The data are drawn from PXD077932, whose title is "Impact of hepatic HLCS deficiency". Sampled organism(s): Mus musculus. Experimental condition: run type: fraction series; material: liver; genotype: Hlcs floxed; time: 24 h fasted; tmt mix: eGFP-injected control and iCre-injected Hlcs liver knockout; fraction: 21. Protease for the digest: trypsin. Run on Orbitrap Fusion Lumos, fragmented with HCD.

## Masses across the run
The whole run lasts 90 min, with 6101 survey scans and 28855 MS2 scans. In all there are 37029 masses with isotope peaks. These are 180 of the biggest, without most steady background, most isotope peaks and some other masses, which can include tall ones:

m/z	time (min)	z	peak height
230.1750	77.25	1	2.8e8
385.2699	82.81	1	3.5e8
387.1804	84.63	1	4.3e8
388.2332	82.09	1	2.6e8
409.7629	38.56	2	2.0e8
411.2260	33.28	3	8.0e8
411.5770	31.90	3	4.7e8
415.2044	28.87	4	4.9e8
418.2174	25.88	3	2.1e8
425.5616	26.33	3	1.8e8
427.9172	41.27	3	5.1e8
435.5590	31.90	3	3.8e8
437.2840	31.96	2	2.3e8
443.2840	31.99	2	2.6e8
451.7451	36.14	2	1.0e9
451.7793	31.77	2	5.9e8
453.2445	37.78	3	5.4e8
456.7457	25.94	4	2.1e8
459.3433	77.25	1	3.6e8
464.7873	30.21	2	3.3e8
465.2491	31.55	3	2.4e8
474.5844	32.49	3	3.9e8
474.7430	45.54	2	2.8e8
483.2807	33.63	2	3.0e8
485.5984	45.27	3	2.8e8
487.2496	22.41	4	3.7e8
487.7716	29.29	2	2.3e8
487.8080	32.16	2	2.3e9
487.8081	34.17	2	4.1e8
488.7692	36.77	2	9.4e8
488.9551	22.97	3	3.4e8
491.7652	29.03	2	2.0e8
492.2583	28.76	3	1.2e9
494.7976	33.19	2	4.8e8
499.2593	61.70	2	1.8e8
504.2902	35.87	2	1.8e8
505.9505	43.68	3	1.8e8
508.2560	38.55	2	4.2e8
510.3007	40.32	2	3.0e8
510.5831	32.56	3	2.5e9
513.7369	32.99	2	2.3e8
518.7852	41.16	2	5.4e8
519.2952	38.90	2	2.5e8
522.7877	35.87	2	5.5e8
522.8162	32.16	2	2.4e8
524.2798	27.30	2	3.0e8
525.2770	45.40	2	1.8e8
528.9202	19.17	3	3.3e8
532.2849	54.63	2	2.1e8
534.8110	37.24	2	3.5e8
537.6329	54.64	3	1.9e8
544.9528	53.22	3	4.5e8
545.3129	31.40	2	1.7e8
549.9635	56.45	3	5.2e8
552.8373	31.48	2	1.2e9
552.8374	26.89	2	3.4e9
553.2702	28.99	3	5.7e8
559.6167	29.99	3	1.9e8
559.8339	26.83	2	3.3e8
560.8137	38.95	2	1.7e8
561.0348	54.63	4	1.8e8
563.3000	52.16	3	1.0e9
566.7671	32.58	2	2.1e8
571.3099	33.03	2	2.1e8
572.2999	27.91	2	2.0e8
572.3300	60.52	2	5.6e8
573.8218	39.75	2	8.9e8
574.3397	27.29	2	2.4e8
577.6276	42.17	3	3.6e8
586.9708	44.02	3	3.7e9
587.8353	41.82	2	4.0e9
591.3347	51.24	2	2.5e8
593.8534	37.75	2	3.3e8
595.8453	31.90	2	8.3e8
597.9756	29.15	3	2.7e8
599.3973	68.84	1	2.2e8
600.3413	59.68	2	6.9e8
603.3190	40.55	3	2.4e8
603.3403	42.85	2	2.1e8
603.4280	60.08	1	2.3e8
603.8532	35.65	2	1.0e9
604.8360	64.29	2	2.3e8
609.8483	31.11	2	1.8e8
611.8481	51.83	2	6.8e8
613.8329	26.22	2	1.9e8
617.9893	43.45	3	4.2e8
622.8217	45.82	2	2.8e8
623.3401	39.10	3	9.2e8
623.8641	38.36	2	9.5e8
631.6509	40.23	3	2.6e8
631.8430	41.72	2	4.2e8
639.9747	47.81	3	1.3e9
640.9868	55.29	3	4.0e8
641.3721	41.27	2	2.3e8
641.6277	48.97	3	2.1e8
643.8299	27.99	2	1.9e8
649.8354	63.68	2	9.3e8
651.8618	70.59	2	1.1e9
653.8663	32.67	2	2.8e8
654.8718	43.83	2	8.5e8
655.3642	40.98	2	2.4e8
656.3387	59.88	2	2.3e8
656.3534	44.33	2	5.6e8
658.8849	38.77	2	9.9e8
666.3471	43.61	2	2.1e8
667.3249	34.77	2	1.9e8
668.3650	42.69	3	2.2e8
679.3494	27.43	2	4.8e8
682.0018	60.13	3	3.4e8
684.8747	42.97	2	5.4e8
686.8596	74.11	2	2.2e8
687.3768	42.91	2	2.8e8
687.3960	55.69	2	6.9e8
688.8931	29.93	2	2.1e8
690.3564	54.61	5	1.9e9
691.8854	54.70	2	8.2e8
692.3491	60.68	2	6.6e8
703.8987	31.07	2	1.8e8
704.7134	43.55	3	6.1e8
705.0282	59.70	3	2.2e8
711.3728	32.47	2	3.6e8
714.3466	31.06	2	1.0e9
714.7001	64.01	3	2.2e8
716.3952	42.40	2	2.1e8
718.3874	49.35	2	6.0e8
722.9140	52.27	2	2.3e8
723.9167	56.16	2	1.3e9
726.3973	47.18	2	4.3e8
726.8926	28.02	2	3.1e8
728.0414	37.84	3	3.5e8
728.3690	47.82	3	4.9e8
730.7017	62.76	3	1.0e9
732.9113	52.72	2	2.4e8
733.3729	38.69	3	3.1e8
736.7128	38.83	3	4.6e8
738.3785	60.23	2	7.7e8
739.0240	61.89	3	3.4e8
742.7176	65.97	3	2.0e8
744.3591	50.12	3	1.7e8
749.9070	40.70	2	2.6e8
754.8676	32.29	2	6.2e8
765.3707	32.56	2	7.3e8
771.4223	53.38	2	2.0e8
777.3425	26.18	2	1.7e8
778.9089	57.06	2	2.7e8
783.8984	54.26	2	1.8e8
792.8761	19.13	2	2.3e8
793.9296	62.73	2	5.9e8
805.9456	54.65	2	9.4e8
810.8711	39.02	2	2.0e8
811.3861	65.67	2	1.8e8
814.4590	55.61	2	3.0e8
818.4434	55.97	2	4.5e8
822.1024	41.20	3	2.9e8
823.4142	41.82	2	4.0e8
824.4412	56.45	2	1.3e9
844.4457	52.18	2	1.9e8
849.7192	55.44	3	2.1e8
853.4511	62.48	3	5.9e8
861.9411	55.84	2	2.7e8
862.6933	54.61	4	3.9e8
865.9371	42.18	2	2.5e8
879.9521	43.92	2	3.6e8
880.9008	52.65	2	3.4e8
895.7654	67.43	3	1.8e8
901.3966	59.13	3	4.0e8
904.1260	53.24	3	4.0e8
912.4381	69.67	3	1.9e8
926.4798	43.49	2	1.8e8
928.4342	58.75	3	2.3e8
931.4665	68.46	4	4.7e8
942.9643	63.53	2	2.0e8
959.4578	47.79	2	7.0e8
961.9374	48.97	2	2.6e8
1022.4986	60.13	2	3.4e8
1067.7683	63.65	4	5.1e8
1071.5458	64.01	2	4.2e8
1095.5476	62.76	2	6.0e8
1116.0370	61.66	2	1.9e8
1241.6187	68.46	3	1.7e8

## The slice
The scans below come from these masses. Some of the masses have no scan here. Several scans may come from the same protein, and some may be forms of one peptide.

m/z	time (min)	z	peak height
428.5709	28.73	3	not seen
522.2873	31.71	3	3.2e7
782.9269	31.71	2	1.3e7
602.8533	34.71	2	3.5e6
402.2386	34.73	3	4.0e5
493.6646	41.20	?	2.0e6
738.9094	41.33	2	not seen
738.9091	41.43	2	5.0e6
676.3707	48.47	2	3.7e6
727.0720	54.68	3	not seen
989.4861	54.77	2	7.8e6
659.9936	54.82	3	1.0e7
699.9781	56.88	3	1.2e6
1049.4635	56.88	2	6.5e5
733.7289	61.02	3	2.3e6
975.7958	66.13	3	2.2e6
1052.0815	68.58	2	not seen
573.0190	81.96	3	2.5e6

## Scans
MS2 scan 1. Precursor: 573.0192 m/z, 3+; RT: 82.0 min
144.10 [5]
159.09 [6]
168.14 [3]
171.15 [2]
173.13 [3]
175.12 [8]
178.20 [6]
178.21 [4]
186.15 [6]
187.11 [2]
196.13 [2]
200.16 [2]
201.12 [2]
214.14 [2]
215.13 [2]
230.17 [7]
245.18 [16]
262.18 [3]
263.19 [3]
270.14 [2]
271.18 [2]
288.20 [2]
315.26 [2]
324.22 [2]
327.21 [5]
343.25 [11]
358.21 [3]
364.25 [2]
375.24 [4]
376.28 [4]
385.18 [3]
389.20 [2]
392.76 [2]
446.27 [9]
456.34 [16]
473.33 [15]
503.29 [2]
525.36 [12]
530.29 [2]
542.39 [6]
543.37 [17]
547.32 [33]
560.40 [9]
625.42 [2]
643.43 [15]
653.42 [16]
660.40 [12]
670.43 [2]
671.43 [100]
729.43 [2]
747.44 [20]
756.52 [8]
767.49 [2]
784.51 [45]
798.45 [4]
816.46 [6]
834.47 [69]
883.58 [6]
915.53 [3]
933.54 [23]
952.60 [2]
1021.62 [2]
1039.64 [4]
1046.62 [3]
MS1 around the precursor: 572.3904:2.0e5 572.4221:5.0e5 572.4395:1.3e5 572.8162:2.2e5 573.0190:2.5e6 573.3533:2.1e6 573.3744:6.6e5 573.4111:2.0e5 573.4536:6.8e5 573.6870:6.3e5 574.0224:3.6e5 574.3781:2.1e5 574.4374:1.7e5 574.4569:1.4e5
Marked peaks: y1 = 175.12, y2 = 288.20, y3 = 375.24, y4 = 446.27, y5 = 547.32, y6 = 660.40, y7 = 747.44, y8 = 834.47, y9 = 933.54, y10 = 1046.62, b1 = 343.25, b2 = 456.34, b3 = 543.37, b4 = 671.43, b5 = 784.51, b6 = 883.58, y2-NH3 = 271.18, y3-NH3 = 358.21, y4-NH3^2 = 215.13, y5-NH3 = 530.29, y7-H2O = 729.43, y8-H2O = 816.46, y9-H2O = 915.53, b3-H2O = 525.36, b4-H2O = 653.42, b5-NH3 = 767.49, b7-H2O = 952.60, b8-H2O = 1039.64, a1 = 315.26, a4 = 643.43, a5 = 756.52, int(IS-CO) = 173.13, int(VS) = 187.11, int(IS) = 201.12, int(SSIT) = 389.20, cleaved tag = 230.17
Leading candidate: [TMT6plex]-LISQIVSSITASLR
Probability correct: 99%
Source protein: Tubulin alpha-4A chain (Tuba4a, P68368) (or a close relative)

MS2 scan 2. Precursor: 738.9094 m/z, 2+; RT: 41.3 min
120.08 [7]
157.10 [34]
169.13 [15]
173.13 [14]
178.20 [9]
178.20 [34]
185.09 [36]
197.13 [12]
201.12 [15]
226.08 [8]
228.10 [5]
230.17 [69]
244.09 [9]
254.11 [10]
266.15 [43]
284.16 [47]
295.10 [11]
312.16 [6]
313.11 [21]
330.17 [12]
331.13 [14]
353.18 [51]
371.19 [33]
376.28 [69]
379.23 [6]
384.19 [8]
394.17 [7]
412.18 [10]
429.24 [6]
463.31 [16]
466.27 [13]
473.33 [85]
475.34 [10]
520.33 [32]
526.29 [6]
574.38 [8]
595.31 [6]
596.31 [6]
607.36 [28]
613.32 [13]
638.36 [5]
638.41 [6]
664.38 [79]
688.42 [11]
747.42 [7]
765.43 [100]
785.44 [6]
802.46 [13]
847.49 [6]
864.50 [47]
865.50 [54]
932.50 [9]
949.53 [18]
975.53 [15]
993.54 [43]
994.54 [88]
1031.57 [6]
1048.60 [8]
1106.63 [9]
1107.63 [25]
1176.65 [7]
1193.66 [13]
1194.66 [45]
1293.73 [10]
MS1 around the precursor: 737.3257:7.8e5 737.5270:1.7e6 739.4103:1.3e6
Marked peaks: y1 = 376.28, y2 = 463.31, y3 = 520.33, y4 = 607.36, y5 = 664.38, y6 = 765.43, y7 = 864.50, y8 = 993.54, y9 = 1106.63, y10 = 1193.66, b2 = 185.09, b3 = 284.16, b4 = 371.19, b6 = 613.32, y6-H2O = 747.42, y8-H2O = 975.53, y11-NH3^2 = 638.36, b3-H2O = 266.15, b4-H2O = 353.18, b5-H2O = 466.27, b6-H2O = 595.31, a2 = 157.10, int(PV-CO) = 169.13, int(SI-CO) = 173.13, int(PV) = 197.13, int(SI) = 201.12, int(SIE-H2O) = 312.16, int(SIE) = 330.17, int(VSIE) = 429.24, int(PVSIE) = 526.29, cleaved tag = 230.17
Leading candidate: SPVSIEVTGSGSK[TMT6plex]
Probability correct: 99%
Source protein: Complement component C8 alpha chain (C8a, Q8K182)

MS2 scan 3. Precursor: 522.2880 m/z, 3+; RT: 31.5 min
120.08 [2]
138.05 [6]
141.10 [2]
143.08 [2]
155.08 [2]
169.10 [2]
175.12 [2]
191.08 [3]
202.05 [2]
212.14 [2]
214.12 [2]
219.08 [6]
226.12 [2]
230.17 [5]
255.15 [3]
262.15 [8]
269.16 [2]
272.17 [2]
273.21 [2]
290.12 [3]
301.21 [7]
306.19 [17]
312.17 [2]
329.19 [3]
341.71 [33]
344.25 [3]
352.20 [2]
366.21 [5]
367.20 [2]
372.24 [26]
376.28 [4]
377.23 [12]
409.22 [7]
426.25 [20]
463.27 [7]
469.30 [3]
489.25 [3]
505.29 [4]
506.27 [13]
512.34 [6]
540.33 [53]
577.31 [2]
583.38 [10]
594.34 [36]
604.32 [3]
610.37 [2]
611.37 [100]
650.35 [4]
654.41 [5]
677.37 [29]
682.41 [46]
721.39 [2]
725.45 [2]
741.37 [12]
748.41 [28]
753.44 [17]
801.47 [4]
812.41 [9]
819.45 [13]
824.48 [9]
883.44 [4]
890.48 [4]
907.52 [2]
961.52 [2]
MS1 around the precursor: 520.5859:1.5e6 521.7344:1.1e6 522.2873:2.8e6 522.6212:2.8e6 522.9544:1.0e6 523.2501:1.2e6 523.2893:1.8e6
Marked peaks: y1 = 175.12, y2 = 272.17, y3 = 329.19, y4 = 426.25, y5^2 = 262.15, y6 = 594.34, y7 = 741.37, y8 = 812.41, y9 = 883.44, b1 = 301.21, b2 = 372.24, b3 = 469.30, b4 = 540.33, b5 = 611.37, b6 = 682.41, b7 = 753.44, b8 = 824.48, y2-NH3 = 255.15, y3-NH3 = 312.17, y4-NH3 = 409.22, y5-NH3 = 506.27, y6-NH3 = 577.31, y7-CH4SO = 677.37, y8-CH4SO = 748.41, y9-CH4SO = 819.45, y10-CH4SO = 890.48, y11-CH4SO = 961.52, b9-CH4SO = 907.52, a1 = 273.21, a2 = 344.25, a4 = 512.34, a5 = 583.38, a6 = 654.41, a7 = 725.45, int(AP-CO) = 141.10, int(AA) = 143.08, int(PG) = 155.08, int(AP) = 169.10, int(AM[Oxidation]-CO) = 191.08, int(AAA) = 214.12, int(AM[Oxidation]) = 219.08, int(AAM[Oxidation]) = 290.12, cleaved tag = 230.17
Leading candidate: [TMT6plex]-AAPAAAAAM[Oxidation]APPGPR
Probability correct: 99%
Source protein: Dihydrolipoyllysine-residue acetyltransferase component of pyruvate dehydrogenase complex, mitochondrial (Dlat, Q8BMF4)

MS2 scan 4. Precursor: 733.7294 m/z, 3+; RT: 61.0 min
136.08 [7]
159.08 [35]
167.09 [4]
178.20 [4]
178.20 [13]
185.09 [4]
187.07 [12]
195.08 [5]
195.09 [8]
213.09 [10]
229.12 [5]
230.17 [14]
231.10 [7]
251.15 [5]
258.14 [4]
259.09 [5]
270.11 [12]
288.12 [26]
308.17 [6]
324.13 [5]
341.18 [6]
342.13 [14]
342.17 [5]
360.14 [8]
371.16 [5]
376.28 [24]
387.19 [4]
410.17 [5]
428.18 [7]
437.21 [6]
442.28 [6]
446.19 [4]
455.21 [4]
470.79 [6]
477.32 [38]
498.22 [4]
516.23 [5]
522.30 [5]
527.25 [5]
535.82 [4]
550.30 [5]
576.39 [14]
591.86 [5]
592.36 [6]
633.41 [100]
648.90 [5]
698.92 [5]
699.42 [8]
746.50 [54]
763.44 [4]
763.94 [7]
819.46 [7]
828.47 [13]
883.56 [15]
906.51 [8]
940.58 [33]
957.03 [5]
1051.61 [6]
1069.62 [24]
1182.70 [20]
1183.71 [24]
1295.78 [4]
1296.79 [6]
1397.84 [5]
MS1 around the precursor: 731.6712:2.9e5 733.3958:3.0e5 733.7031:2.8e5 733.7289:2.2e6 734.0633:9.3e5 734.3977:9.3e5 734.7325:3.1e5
Marked peaks: y1 = 376.28, y2 = 477.32, y3 = 576.39, y4 = 633.41, y5 = 746.50, y6 = 883.56, y6^2 = 442.28, y7 = 940.58, y7^2 = 470.79, y8 = 1069.62, y9 = 1182.70, y9^2 = 591.86, y10 = 1295.78, y11^2 = 698.92, y12^2 = 763.44, b2 = 159.08, b3 = 288.12, b5 = 446.19, y8-H2O = 1051.61, b3-H2O = 270.11, b4-H2O = 371.16, b5-H2O = 428.18, b6-H2O = 527.25, int(GH-CO) = 167.09, int(GE) = 187.07, int(GH) = 195.09, int(ET-H2O) = 213.09, int(VE) = 229.12, int(ET) = 231.10, int(HL) = 251.15, int(TGV) = 258.14, int(EE) = 259.09, int(GHL) = 308.17, int(EGH) = 324.13, int(EET-H2O) = 342.13, int(EET) = 360.14, int(ETGV) = 387.19, int(LEGH) = 437.21, cleaved tag = 230.17, y9^2 13C = 592.36, y11^2 13C = 699.42, y12^2 13C = 763.94, y9 13C = 1183.71, y10 13C = 1296.79
Leading candidate: TGETGVEETILEGHLGVTK[TMT6plex]
Probability correct: 99%
Source protein: Ubiquitin carboxyl-terminal hydrolase 9X (Usp9x, P70398)

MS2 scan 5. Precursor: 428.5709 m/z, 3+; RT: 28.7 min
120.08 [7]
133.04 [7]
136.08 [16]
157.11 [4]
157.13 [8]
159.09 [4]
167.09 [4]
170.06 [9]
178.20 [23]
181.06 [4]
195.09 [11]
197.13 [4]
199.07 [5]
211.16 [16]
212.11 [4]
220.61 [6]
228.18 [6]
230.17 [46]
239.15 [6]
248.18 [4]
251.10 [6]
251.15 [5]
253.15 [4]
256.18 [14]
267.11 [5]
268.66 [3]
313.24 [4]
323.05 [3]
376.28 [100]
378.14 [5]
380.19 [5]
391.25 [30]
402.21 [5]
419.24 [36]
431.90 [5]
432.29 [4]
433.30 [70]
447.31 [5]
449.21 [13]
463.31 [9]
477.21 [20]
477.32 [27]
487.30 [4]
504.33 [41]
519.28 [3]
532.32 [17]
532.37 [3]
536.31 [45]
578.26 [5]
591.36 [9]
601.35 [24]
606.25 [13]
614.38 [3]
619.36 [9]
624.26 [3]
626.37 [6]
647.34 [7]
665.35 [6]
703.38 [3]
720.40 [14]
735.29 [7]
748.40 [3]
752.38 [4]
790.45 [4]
Marked peaks: y1 = 376.28, y2 = 536.31, y2^2 = 268.66, y3 = 665.35, y4 = 752.38, b2 = 256.18, b3 = 419.24, b4 = 532.32, b5 = 619.36, b6 = 748.40, y2-NH3 = 519.28, y3-H2O = 647.34, b2-NH3 = 239.15, b2-NH3^2 = 120.08, b3-NH3 = 402.21, b5-H2O = 601.35, a2 = 228.18, a3 = 391.25, a4 = 504.33, a5 = 591.36, a6 = 720.40, immonium C(cam) = 133.04, immonium Y = 136.08, cleaved tag = 230.17
Leading candidate: RVYLSEC[Carbamidomethyl]K[TMT6plex]
Probability correct: 99%
Source protein: Plasminogen (Plg, P20918)

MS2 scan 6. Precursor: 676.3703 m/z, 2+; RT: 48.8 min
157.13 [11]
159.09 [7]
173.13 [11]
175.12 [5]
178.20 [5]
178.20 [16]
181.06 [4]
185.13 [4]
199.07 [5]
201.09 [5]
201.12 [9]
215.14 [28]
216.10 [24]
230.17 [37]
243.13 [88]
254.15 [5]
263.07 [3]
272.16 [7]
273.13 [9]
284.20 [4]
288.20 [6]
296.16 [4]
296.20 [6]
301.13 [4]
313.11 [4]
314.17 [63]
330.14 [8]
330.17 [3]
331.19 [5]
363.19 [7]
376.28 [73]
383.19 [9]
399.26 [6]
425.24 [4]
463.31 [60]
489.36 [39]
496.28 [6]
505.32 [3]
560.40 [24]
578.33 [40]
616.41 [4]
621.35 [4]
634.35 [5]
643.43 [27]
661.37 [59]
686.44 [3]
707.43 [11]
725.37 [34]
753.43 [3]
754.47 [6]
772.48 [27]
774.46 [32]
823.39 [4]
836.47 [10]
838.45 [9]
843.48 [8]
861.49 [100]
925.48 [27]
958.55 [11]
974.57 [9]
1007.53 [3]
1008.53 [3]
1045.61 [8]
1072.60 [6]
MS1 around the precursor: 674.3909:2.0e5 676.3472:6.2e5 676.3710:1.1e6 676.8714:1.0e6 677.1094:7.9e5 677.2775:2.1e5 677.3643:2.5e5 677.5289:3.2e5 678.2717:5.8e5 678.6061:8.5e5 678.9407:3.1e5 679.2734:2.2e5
Marked peaks: y1 = 376.28, y2 = 463.31, y3 = 578.33, y4 = 725.37, y5 = 838.45, y6 = 925.48, b2 = 243.13, b3 = 314.17, y4-CH4SO = 661.37, y5-CH4SO = 774.46, y6-CH4SO = 861.49, y7-CH4SO = 974.57, y8-CH4SO = 1045.61, b3-H2O = 296.16, b5-H2O = 496.28, a2 = 215.14, int(AI-CO) = 157.13, int(IS-CO) = 173.13, int(AI) = 185.13, int(EA) = 201.09, int(IS) = 201.12, int(AIS-H2O) = 254.15, int(M[Oxidation]D) = 263.07, int(AIS) = 272.16, cleaved tag = 230.17
Leading candidate: LEAISIM[Oxidation]DSK[TMT6plex]
Probability correct: 99%
Source protein: Valine--tRNA ligase (Vars1, Q9Z1Q9)

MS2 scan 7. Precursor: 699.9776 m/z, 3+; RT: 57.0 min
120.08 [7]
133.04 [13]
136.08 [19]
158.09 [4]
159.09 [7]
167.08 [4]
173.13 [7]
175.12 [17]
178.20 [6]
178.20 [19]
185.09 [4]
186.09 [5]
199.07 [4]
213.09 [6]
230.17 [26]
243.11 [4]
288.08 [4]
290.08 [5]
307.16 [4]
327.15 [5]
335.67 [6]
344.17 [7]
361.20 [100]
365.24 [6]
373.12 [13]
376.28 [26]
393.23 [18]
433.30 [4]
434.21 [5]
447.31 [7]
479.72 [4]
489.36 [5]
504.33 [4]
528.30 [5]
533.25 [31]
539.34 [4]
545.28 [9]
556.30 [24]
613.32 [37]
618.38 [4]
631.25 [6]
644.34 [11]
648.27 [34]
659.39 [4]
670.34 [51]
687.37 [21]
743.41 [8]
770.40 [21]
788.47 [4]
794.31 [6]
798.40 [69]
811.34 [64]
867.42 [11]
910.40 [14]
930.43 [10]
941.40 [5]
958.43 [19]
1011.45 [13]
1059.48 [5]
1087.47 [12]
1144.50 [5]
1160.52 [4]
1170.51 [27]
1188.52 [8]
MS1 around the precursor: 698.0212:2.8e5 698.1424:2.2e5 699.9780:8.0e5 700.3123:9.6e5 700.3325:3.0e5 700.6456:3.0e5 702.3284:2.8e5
Marked peaks: y1 = 175.12, y2 = 361.20, y4 = 533.25, y5 = 648.27, y6 = 811.34, y7 = 910.40, y8 = 1011.45, b1 = 393.23, b2 = 556.30, b3 = 613.32, b4 = 670.34, b5 = 798.40, b6 = 958.43, b7 = 1087.47, b8 = 1188.52, y1-NH3 = 158.09, y2-NH3 = 344.17, y5-NH3 = 631.25, y6-NH3 = 794.31, b6-NH3 = 941.40, b8-H2O = 1170.51, a1 = 365.24, a2 = 528.30, a5 = 770.40, a6 = 930.43, a7 = 1059.48, a8 = 1160.52, int(GQ) = 186.09, int(GGQ) = 243.11, int(N[Deamidated]GD) = 288.08, int(C[Carbamidomethyl]E) = 290.08, immonium C(cam) = 133.04, immonium Y = 136.08, immonium W = 159.09, cleaved tag = 230.17
Leading candidate: [TMT6plex]-YYGGQC[Carbamidomethyl]ETVYN[Deamidated]GDWR
Probability correct: 99%
Source protein: Complement component C8 alpha chain (C8a, Q8K182)

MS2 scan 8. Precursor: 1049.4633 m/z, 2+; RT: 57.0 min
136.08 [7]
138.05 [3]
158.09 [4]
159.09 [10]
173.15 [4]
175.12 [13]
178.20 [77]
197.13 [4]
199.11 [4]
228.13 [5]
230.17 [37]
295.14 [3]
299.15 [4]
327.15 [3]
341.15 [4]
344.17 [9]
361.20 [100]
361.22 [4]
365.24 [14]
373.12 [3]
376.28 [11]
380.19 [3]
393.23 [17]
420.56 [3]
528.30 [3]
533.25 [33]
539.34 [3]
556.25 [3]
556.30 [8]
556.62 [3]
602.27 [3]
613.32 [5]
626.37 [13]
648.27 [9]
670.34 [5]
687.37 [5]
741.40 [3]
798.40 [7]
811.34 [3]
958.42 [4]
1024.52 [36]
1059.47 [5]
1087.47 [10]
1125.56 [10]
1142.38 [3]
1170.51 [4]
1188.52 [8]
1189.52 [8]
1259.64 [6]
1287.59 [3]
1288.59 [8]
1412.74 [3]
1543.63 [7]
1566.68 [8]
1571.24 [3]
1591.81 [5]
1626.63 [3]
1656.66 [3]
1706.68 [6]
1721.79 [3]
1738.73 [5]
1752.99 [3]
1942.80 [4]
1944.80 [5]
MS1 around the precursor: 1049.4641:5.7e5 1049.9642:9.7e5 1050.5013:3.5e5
Same neutral mass as scan 7, in a different charge state and at about the same time. Shared peaks include that scan's b6, b7, b8, y1, y2, y4, y5 and y6.
Marked peaks: y1 = 175.12, y2 = 361.20, y4 = 533.25, y5 = 648.27, y6 = 811.34, b1 = 393.23, b2 = 556.30, b3 = 613.32, b4 = 670.34, b5 = 798.40, b6 = 958.42, b7 = 1087.47, b8 = 1188.52, b9 = 1287.59, y1-NH3 = 158.09, y2-NH3 = 344.17, b8-H2O = 1170.51, a1 = 365.24, a2 = 528.30, a7 = 1059.47, immonium Y = 136.08, immonium W = 159.09, cleaved tag = 230.17, b8 13C = 1189.52
Leading candidate: [TMT6plex]-YYGGQC[Carbamidomethyl]ETVYN[Deamidated]GDWR
Probability correct: 90%
Source protein: Complement component C8 alpha chain (C8a, Q8K182)

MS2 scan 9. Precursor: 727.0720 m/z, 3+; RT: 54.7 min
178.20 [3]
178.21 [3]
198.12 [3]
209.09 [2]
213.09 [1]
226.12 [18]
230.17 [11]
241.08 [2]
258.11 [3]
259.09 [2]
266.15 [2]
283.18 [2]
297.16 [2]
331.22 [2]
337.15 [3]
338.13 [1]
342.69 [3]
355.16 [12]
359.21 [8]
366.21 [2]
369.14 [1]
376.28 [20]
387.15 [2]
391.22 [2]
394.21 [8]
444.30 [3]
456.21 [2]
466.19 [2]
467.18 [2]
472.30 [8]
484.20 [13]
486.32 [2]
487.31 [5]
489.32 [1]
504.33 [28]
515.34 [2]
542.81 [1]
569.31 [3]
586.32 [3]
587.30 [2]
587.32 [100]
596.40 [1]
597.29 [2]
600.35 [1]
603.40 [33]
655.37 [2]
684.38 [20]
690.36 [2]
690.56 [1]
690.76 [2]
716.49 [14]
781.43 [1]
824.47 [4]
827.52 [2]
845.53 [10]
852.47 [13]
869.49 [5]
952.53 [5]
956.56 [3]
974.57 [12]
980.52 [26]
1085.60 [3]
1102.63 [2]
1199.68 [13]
Marked peaks: y1 = 376.28, y2 = 504.33, y3 = 603.40, y4 = 716.49, y5 = 845.53, y6 = 974.57, y7 = 1102.63, y8 = 1199.68, y8^2 = 600.35, b1 = 359.21, b2 = 472.30, b3 = 587.32, b4 = 684.38, b5 = 781.43, b6 = 852.47, b7 = 980.52, y2-H2O = 486.32, y2-NH3 = 487.31, y5-H2O = 827.52, y6-H2O = 956.56, y7-NH3 = 1085.60, y7-H2O^2 = 542.81, y9-H2O^2 = 655.37, b3-H2O = 569.31, a1 = 331.22, a2 = 444.30, a6 = 824.47, a7 = 952.53, int(QP-CO) = 198.12, int(DP) = 213.09, int(QP) = 226.12, int(EE-H2O) = 241.08, int(QE) = 258.11, int(EE) = 259.09, int(PPA) = 266.15, int(PAQ) = 297.16, int(PQE-H2O) = 337.15, int(PQE) = 355.16, int(QEE-H2O) = 369.14, int(QEE) = 387.15, int(PPAQ) = 394.21, int(PQEE) = 484.20, int(PQEEI) = 597.29, cleaved tag = 230.17
Leading candidate: [TMT6plex]-EIDPPAQPQEEIVQK[TMT6plex]
Probability correct: 99%
Source protein: Extracellular matrix protein 1 (Ecm1, Q61508)

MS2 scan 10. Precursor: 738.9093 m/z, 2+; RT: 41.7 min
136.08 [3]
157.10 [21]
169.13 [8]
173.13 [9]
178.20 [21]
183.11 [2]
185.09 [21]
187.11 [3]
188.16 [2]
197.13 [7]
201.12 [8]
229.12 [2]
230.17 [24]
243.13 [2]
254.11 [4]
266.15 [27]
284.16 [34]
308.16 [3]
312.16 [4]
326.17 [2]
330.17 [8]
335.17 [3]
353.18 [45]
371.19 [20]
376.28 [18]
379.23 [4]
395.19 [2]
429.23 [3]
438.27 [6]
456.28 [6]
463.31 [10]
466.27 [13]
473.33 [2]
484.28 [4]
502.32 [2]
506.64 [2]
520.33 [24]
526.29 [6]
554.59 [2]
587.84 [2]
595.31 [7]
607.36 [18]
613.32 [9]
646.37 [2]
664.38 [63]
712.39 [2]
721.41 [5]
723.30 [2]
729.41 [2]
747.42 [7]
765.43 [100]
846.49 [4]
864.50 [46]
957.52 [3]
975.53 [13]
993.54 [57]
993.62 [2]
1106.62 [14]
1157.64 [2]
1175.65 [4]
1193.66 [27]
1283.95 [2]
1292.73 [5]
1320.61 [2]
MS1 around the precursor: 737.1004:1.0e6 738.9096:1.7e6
The same precursor as scan 2 and at about the same time. Recurring here: scan 2's y3, y4, y5, y6, y7, y8, y9 and y10.
Marked peaks: y1 = 376.28, y2 = 463.31, y3 = 520.33, y4 = 607.36, y5 = 664.38, y6 = 765.43, y7 = 864.50, y8 = 993.54, y9 = 1106.62, y10 = 1193.66, y11 = 1292.73, b2 = 185.09, b3 = 284.16, b4 = 371.19, b5 = 484.28, b6 = 613.32, b7 = 712.39, y3-H2O = 502.32, y5-H2O = 646.37, y6-H2O = 747.42, y7-H2O = 846.49, y8-H2O = 975.53, y10-H2O = 1175.65, b3-H2O = 266.15, b4-H2O = 353.18, b5-H2O = 466.27, b6-H2O = 595.31, a2 = 157.10, a5 = 456.28, int(PV-CO) = 169.13, int(SI-CO) = 173.13, int(SI-H2O) = 183.11, int(VS) = 187.11, int(PV) = 197.13, int(SI) = 201.12, int(EV) = 229.12, int(IE) = 243.13, int(SIE-H2O) = 312.16, int(SIE) = 330.17, int(VSIE) = 429.23, int(PVSIE) = 526.29, cleaved tag = 230.17
Leading candidate: SPVSIEVTGSGSK[TMT6plex]
Probability correct: 99%
Source protein: Complement component C8 alpha chain (C8a, Q8K182)

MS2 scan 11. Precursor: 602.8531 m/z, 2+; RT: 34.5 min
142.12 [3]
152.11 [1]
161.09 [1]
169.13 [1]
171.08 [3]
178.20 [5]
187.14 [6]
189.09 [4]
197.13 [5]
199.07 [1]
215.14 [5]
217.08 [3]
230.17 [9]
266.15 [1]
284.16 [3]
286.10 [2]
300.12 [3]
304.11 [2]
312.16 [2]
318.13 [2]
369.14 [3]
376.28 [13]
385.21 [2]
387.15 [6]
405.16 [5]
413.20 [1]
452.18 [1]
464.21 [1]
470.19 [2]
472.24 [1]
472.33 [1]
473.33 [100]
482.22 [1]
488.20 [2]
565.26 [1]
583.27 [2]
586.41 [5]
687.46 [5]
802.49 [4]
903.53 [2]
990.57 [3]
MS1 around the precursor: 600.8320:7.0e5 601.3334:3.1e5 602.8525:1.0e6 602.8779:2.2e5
Marked peaks: y1 = 376.28, y2 = 473.33, y3 = 586.41, y4 = 687.46, y5 = 802.49, y6 = 903.53, y7 = 990.57, b2 = 215.14, b2-H2O = 197.13, b3-H2O = 284.16, b4-H2O = 385.21, a2 = 187.14, int(TS-CO) = 161.09, int(TS-H2O) = 171.08, int(TS) = 189.09, int(TD-H2O) = 199.07, int(TD) = 217.08, int(STD-H2O) = 286.10, int(TDT-H2O) = 300.12, int(STD) = 304.11, int(TDT) = 318.13, int(TSTD) = 405.16, cleaved tag = 230.17
Leading candidate: LTSTDTIPK[TMT6plex]
Probability correct: 99%
Source protein: Protein 4.1 (Epb41, B6ZHC8)

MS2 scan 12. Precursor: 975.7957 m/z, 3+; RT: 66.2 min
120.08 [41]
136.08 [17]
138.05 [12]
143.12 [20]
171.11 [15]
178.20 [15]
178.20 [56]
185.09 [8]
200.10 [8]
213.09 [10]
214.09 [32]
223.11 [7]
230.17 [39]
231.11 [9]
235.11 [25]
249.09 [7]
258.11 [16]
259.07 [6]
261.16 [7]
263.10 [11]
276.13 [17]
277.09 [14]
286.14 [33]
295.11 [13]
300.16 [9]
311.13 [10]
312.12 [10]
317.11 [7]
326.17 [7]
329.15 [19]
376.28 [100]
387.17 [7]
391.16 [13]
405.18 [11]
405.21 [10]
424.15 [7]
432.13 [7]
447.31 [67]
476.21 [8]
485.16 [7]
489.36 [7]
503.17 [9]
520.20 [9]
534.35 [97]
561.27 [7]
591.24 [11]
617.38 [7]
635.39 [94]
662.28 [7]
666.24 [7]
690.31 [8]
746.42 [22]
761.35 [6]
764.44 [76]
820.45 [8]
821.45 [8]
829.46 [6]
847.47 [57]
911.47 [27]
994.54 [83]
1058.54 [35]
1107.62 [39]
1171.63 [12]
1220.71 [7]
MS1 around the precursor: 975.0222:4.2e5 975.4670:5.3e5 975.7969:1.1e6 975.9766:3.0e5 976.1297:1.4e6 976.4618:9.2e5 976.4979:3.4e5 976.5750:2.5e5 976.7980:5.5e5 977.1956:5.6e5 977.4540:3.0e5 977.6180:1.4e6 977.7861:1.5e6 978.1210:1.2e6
Marked peaks: y1 = 376.28, y2 = 447.31, y3 = 534.35, y4 = 635.39, y5 = 764.44, y6 = 911.47, y7 = 1058.54, y8 = 1171.63, b2 = 171.11, b3 = 286.14, b5 = 561.27, b6 = 690.31, b7 = 761.35, y4-H2O = 617.38, y5-H2O = 746.42, y6-CH4SO = 847.47, y7-CH4SO = 994.54, y8-CH4SO = 1107.62, y9-CH4SO = 1220.71, a2 = 143.12, int(AQ) = 200.10, int(YA) = 235.11, int(M[Oxidation]E-CO) = 249.09, int(QE) = 258.11, int(M[Oxidation]E-H2O) = 259.07, int(LF) = 261.16, int(DF) = 263.10, int(FQ) = 276.13, int(M[Oxidation]E) = 277.09, int(FM[Oxidation]) = 295.11, int(QEA-H2O) = 311.13, int(DNS) = 317.11, int(QEA) = 329.15, int(FQE-H2O) = 387.17, int(DFQ) = 391.16, int(FQE) = 405.18, int(FM[Oxidation]E) = 424.15, int(DDNS) = 432.13, int(FQEA) = 476.21, int(DFQE) = 520.20, immonium F = 120.08, immonium Y = 136.08, cleaved tag = 230.17
Leading candidate: AVDFQEAQSYADDNSLLFM[Oxidation]ETSAK[TMT6plex]
Probability correct: 99%
Source protein: Ras-related protein Rab-5A (Rab5a, Q9CQD1)

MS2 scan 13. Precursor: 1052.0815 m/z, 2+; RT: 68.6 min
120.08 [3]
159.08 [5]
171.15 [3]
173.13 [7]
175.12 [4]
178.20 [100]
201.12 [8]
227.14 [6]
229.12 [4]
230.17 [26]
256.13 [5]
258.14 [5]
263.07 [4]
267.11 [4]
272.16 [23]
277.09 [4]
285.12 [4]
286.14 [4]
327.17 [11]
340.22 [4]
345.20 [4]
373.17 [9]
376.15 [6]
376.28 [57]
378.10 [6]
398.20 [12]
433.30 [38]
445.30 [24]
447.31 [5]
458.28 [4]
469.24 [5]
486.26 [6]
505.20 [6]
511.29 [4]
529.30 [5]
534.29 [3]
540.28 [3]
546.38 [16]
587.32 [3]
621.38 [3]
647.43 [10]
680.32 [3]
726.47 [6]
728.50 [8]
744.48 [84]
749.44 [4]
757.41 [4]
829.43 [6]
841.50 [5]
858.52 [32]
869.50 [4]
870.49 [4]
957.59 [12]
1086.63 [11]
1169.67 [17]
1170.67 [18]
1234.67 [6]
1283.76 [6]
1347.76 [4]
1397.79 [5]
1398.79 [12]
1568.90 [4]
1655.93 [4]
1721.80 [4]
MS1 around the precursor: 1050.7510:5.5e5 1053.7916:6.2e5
Marked peaks: -
Leading candidate: no peptide assigned

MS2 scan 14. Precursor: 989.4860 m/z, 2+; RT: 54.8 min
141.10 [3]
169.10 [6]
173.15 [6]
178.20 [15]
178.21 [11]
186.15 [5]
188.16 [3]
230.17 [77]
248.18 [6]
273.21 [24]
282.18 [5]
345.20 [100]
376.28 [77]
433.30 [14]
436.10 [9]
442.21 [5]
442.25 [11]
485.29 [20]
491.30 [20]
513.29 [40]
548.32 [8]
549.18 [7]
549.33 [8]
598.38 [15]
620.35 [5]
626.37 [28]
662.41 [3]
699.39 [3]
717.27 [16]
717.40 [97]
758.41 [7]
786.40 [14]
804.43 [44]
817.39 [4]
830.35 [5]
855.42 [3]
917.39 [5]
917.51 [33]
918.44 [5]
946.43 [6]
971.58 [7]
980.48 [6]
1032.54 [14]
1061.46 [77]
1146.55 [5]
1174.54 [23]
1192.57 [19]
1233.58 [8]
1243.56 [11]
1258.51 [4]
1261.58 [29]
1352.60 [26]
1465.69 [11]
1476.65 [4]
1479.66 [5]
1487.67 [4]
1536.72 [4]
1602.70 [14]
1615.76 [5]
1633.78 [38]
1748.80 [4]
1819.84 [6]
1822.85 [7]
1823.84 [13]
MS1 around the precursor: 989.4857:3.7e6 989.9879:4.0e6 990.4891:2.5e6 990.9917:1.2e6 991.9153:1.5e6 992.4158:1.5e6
Marked peaks: y1 = 376.28, y2 = 491.30, y3 = 620.35, y4 = 717.40, y5 = 804.43, y6 = 917.51, y7 = 1032.54, y8 = 1192.57, y9 = 1352.60, y10 = 1465.69, y11 = 1536.72, y12 = 1633.78, y12^2 = 817.39, b1 = 345.20, b2 = 442.25, b3 = 513.29, b4 = 626.37, b5 = 786.40, b6 = 946.43, b7 = 1061.46, b8 = 1174.54, b9 = 1261.58, b11 = 1487.67, b12 = 1602.70, y4-H2O = 699.39, y12-H2O = 1615.76, b9-H2O = 1243.56, a3 = 485.29, a4 = 598.38, a5 = 758.41, a6 = 918.44, a8 = 1146.55, a9 = 1233.58, prec-H2O^2 = 980.48, int(PA-CO) = 141.10, int(PA) = 169.10, int(PAL) = 282.18, int(C[Carbamidomethyl]C[Carbamidomethyl]D) = 436.10, int(PALC[Carbamidomethyl]) = 442.21, int(LC[Carbamidomethyl]C[Carbamidomethyl]D) = 549.18, int(PALC[Carbamidomethyl]C[Carbamidomethyl]D) = 717.27, cleaved tag = 230.17
Leading candidate: [TMT6plex]-DPALC[Carbamidomethyl]C[Carbamidomethyl]DLSPEDK[TMT6plex]
Probability correct: 99%
Source protein: Extracellular matrix protein 1 (Ecm1, Q61508)

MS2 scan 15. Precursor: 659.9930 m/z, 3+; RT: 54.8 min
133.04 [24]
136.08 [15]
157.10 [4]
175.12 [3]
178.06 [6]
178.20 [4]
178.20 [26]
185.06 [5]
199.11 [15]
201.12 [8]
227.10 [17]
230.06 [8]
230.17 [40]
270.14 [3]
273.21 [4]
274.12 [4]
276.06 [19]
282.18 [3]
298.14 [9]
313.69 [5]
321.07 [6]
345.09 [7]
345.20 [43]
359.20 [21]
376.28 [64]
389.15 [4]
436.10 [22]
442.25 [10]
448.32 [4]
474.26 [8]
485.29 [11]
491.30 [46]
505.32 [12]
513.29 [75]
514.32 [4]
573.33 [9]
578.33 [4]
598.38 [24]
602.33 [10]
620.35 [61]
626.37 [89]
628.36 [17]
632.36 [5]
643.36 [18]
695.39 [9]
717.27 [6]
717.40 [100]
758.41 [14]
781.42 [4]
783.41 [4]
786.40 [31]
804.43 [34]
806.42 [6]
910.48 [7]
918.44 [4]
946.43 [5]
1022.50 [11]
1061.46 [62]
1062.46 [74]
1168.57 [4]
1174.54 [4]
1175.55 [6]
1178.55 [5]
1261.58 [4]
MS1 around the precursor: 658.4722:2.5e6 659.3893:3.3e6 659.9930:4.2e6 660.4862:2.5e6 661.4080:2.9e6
Same neutral mass as scan 14, in a different charge state and at about the same time. The peaks in common include scan 14's b7, b8, b9, y1, y2, y3, y4 and y5.
Marked peaks: y1 = 376.28, y2 = 491.30, y3 = 620.35, y4 = 717.40, y4^2 = 359.20, y5 = 804.43, b1 = 345.20, b2 = 442.25, b3 = 513.29, b4 = 626.37, b5 = 786.40, b6 = 946.43, b7 = 1061.46, b8 = 1174.54, b9 = 1261.58, y3-H2O = 602.33, y8-NH3 = 1175.55, a3 = 485.29, a4 = 598.38, a5 = 758.41, a6 = 918.44, int(PE-CO) = 199.11, int(LS) = 201.12, int(PE) = 227.10, int(LC[Carbamidomethyl]) = 274.12, int(C[Carbamidomethyl]D) = 276.06, int(PAL) = 282.18, int(C[Carbamidomethyl]C[Carbamidomethyl]) = 321.07, int(C[Carbamidomethyl]DL) = 389.15, int(C[Carbamidomethyl]C[Carbamidomethyl]D) = 436.10, int(PALC[Carbamidomethyl]C[Carbamidomethyl]D) = 717.27, immonium C(cam) = 133.04, cleaved tag = 230.17, b7 13C = 1062.46
Leading candidate: [TMT6plex]-DPALC[Carbamidomethyl]C[Carbamidomethyl]DLSPEDK[TMT6plex]
Probability correct: 99%
Source protein: Extracellular matrix protein 1 (Ecm1, Q61508)

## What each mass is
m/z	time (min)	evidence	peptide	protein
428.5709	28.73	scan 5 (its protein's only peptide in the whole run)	RVYLSEC[Carbamidomethyl]K[TMT6plex]	Plg (rests on one peptide)
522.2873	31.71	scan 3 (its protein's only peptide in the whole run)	[TMT6plex]-AAPAAAAAM[Oxidation]APPGPR	Dlat (rests on one peptide)
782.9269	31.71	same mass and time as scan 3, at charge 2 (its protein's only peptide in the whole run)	[TMT6plex]-AAPAAAAAM[Oxidation]APPGPR	Dlat (rests on one peptide)
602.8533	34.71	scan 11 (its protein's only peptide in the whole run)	LTSTDTIPK[TMT6plex]	Epb41 (rests on one peptide)
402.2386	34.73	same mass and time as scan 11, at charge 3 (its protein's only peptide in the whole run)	LTSTDTIPK[TMT6plex]	Epb41 (rests on one peptide)
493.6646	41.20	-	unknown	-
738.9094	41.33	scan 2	SPVSIEVTGSGSK[TMT6plex]	C8a
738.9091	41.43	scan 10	SPVSIEVTGSGSK[TMT6plex]	C8a
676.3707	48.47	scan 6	LEAISIM[Oxidation]DSK[TMT6plex]	Vars1
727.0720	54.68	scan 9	[TMT6plex]-EIDPPAQPQEEIVQK[TMT6plex]	Ecm1
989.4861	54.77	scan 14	[TMT6plex]-DPALC[Carbamidomethyl]C[Carbamidomethyl]DLSPEDK[TMT6plex]	Ecm1
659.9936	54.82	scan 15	[TMT6plex]-DPALC[Carbamidomethyl]C[Carbamidomethyl]DLSPEDK[TMT6plex]	Ecm1
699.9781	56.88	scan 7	[TMT6plex]-YYGGQC[Carbamidomethyl]ETVYN[Deamidated]GDWR	C8a
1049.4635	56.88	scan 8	[TMT6plex]-YYGGQC[Carbamidomethyl]ETVYN[Deamidated]GDWR	C8a
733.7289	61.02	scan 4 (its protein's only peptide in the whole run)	TGETGVEETILEGHLGVTK[TMT6plex]	Usp9x (rests on one peptide)
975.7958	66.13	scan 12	AVDFQEAQSYADDNSLLFM[Oxidation]ETSAK[TMT6plex]	Rab5a
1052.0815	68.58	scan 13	unknown	-
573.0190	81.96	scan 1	[TMT6plex]-LISQIVSSITASLR	Tuba4a (or a close relative)

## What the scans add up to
- Scans 2, 7, 8 and 10: 2 peptides of Complement component C8 alpha chain (C8a, Q8K182). These scans cover residues 172-186 and 259-271 of its 587 residues.
- Scans 9, 14 and 15: 2 peptides of Extracellular matrix protein 1 (Ecm1, Q61508). These scans cover residues 133-147 and 501-513 of its 559 residues.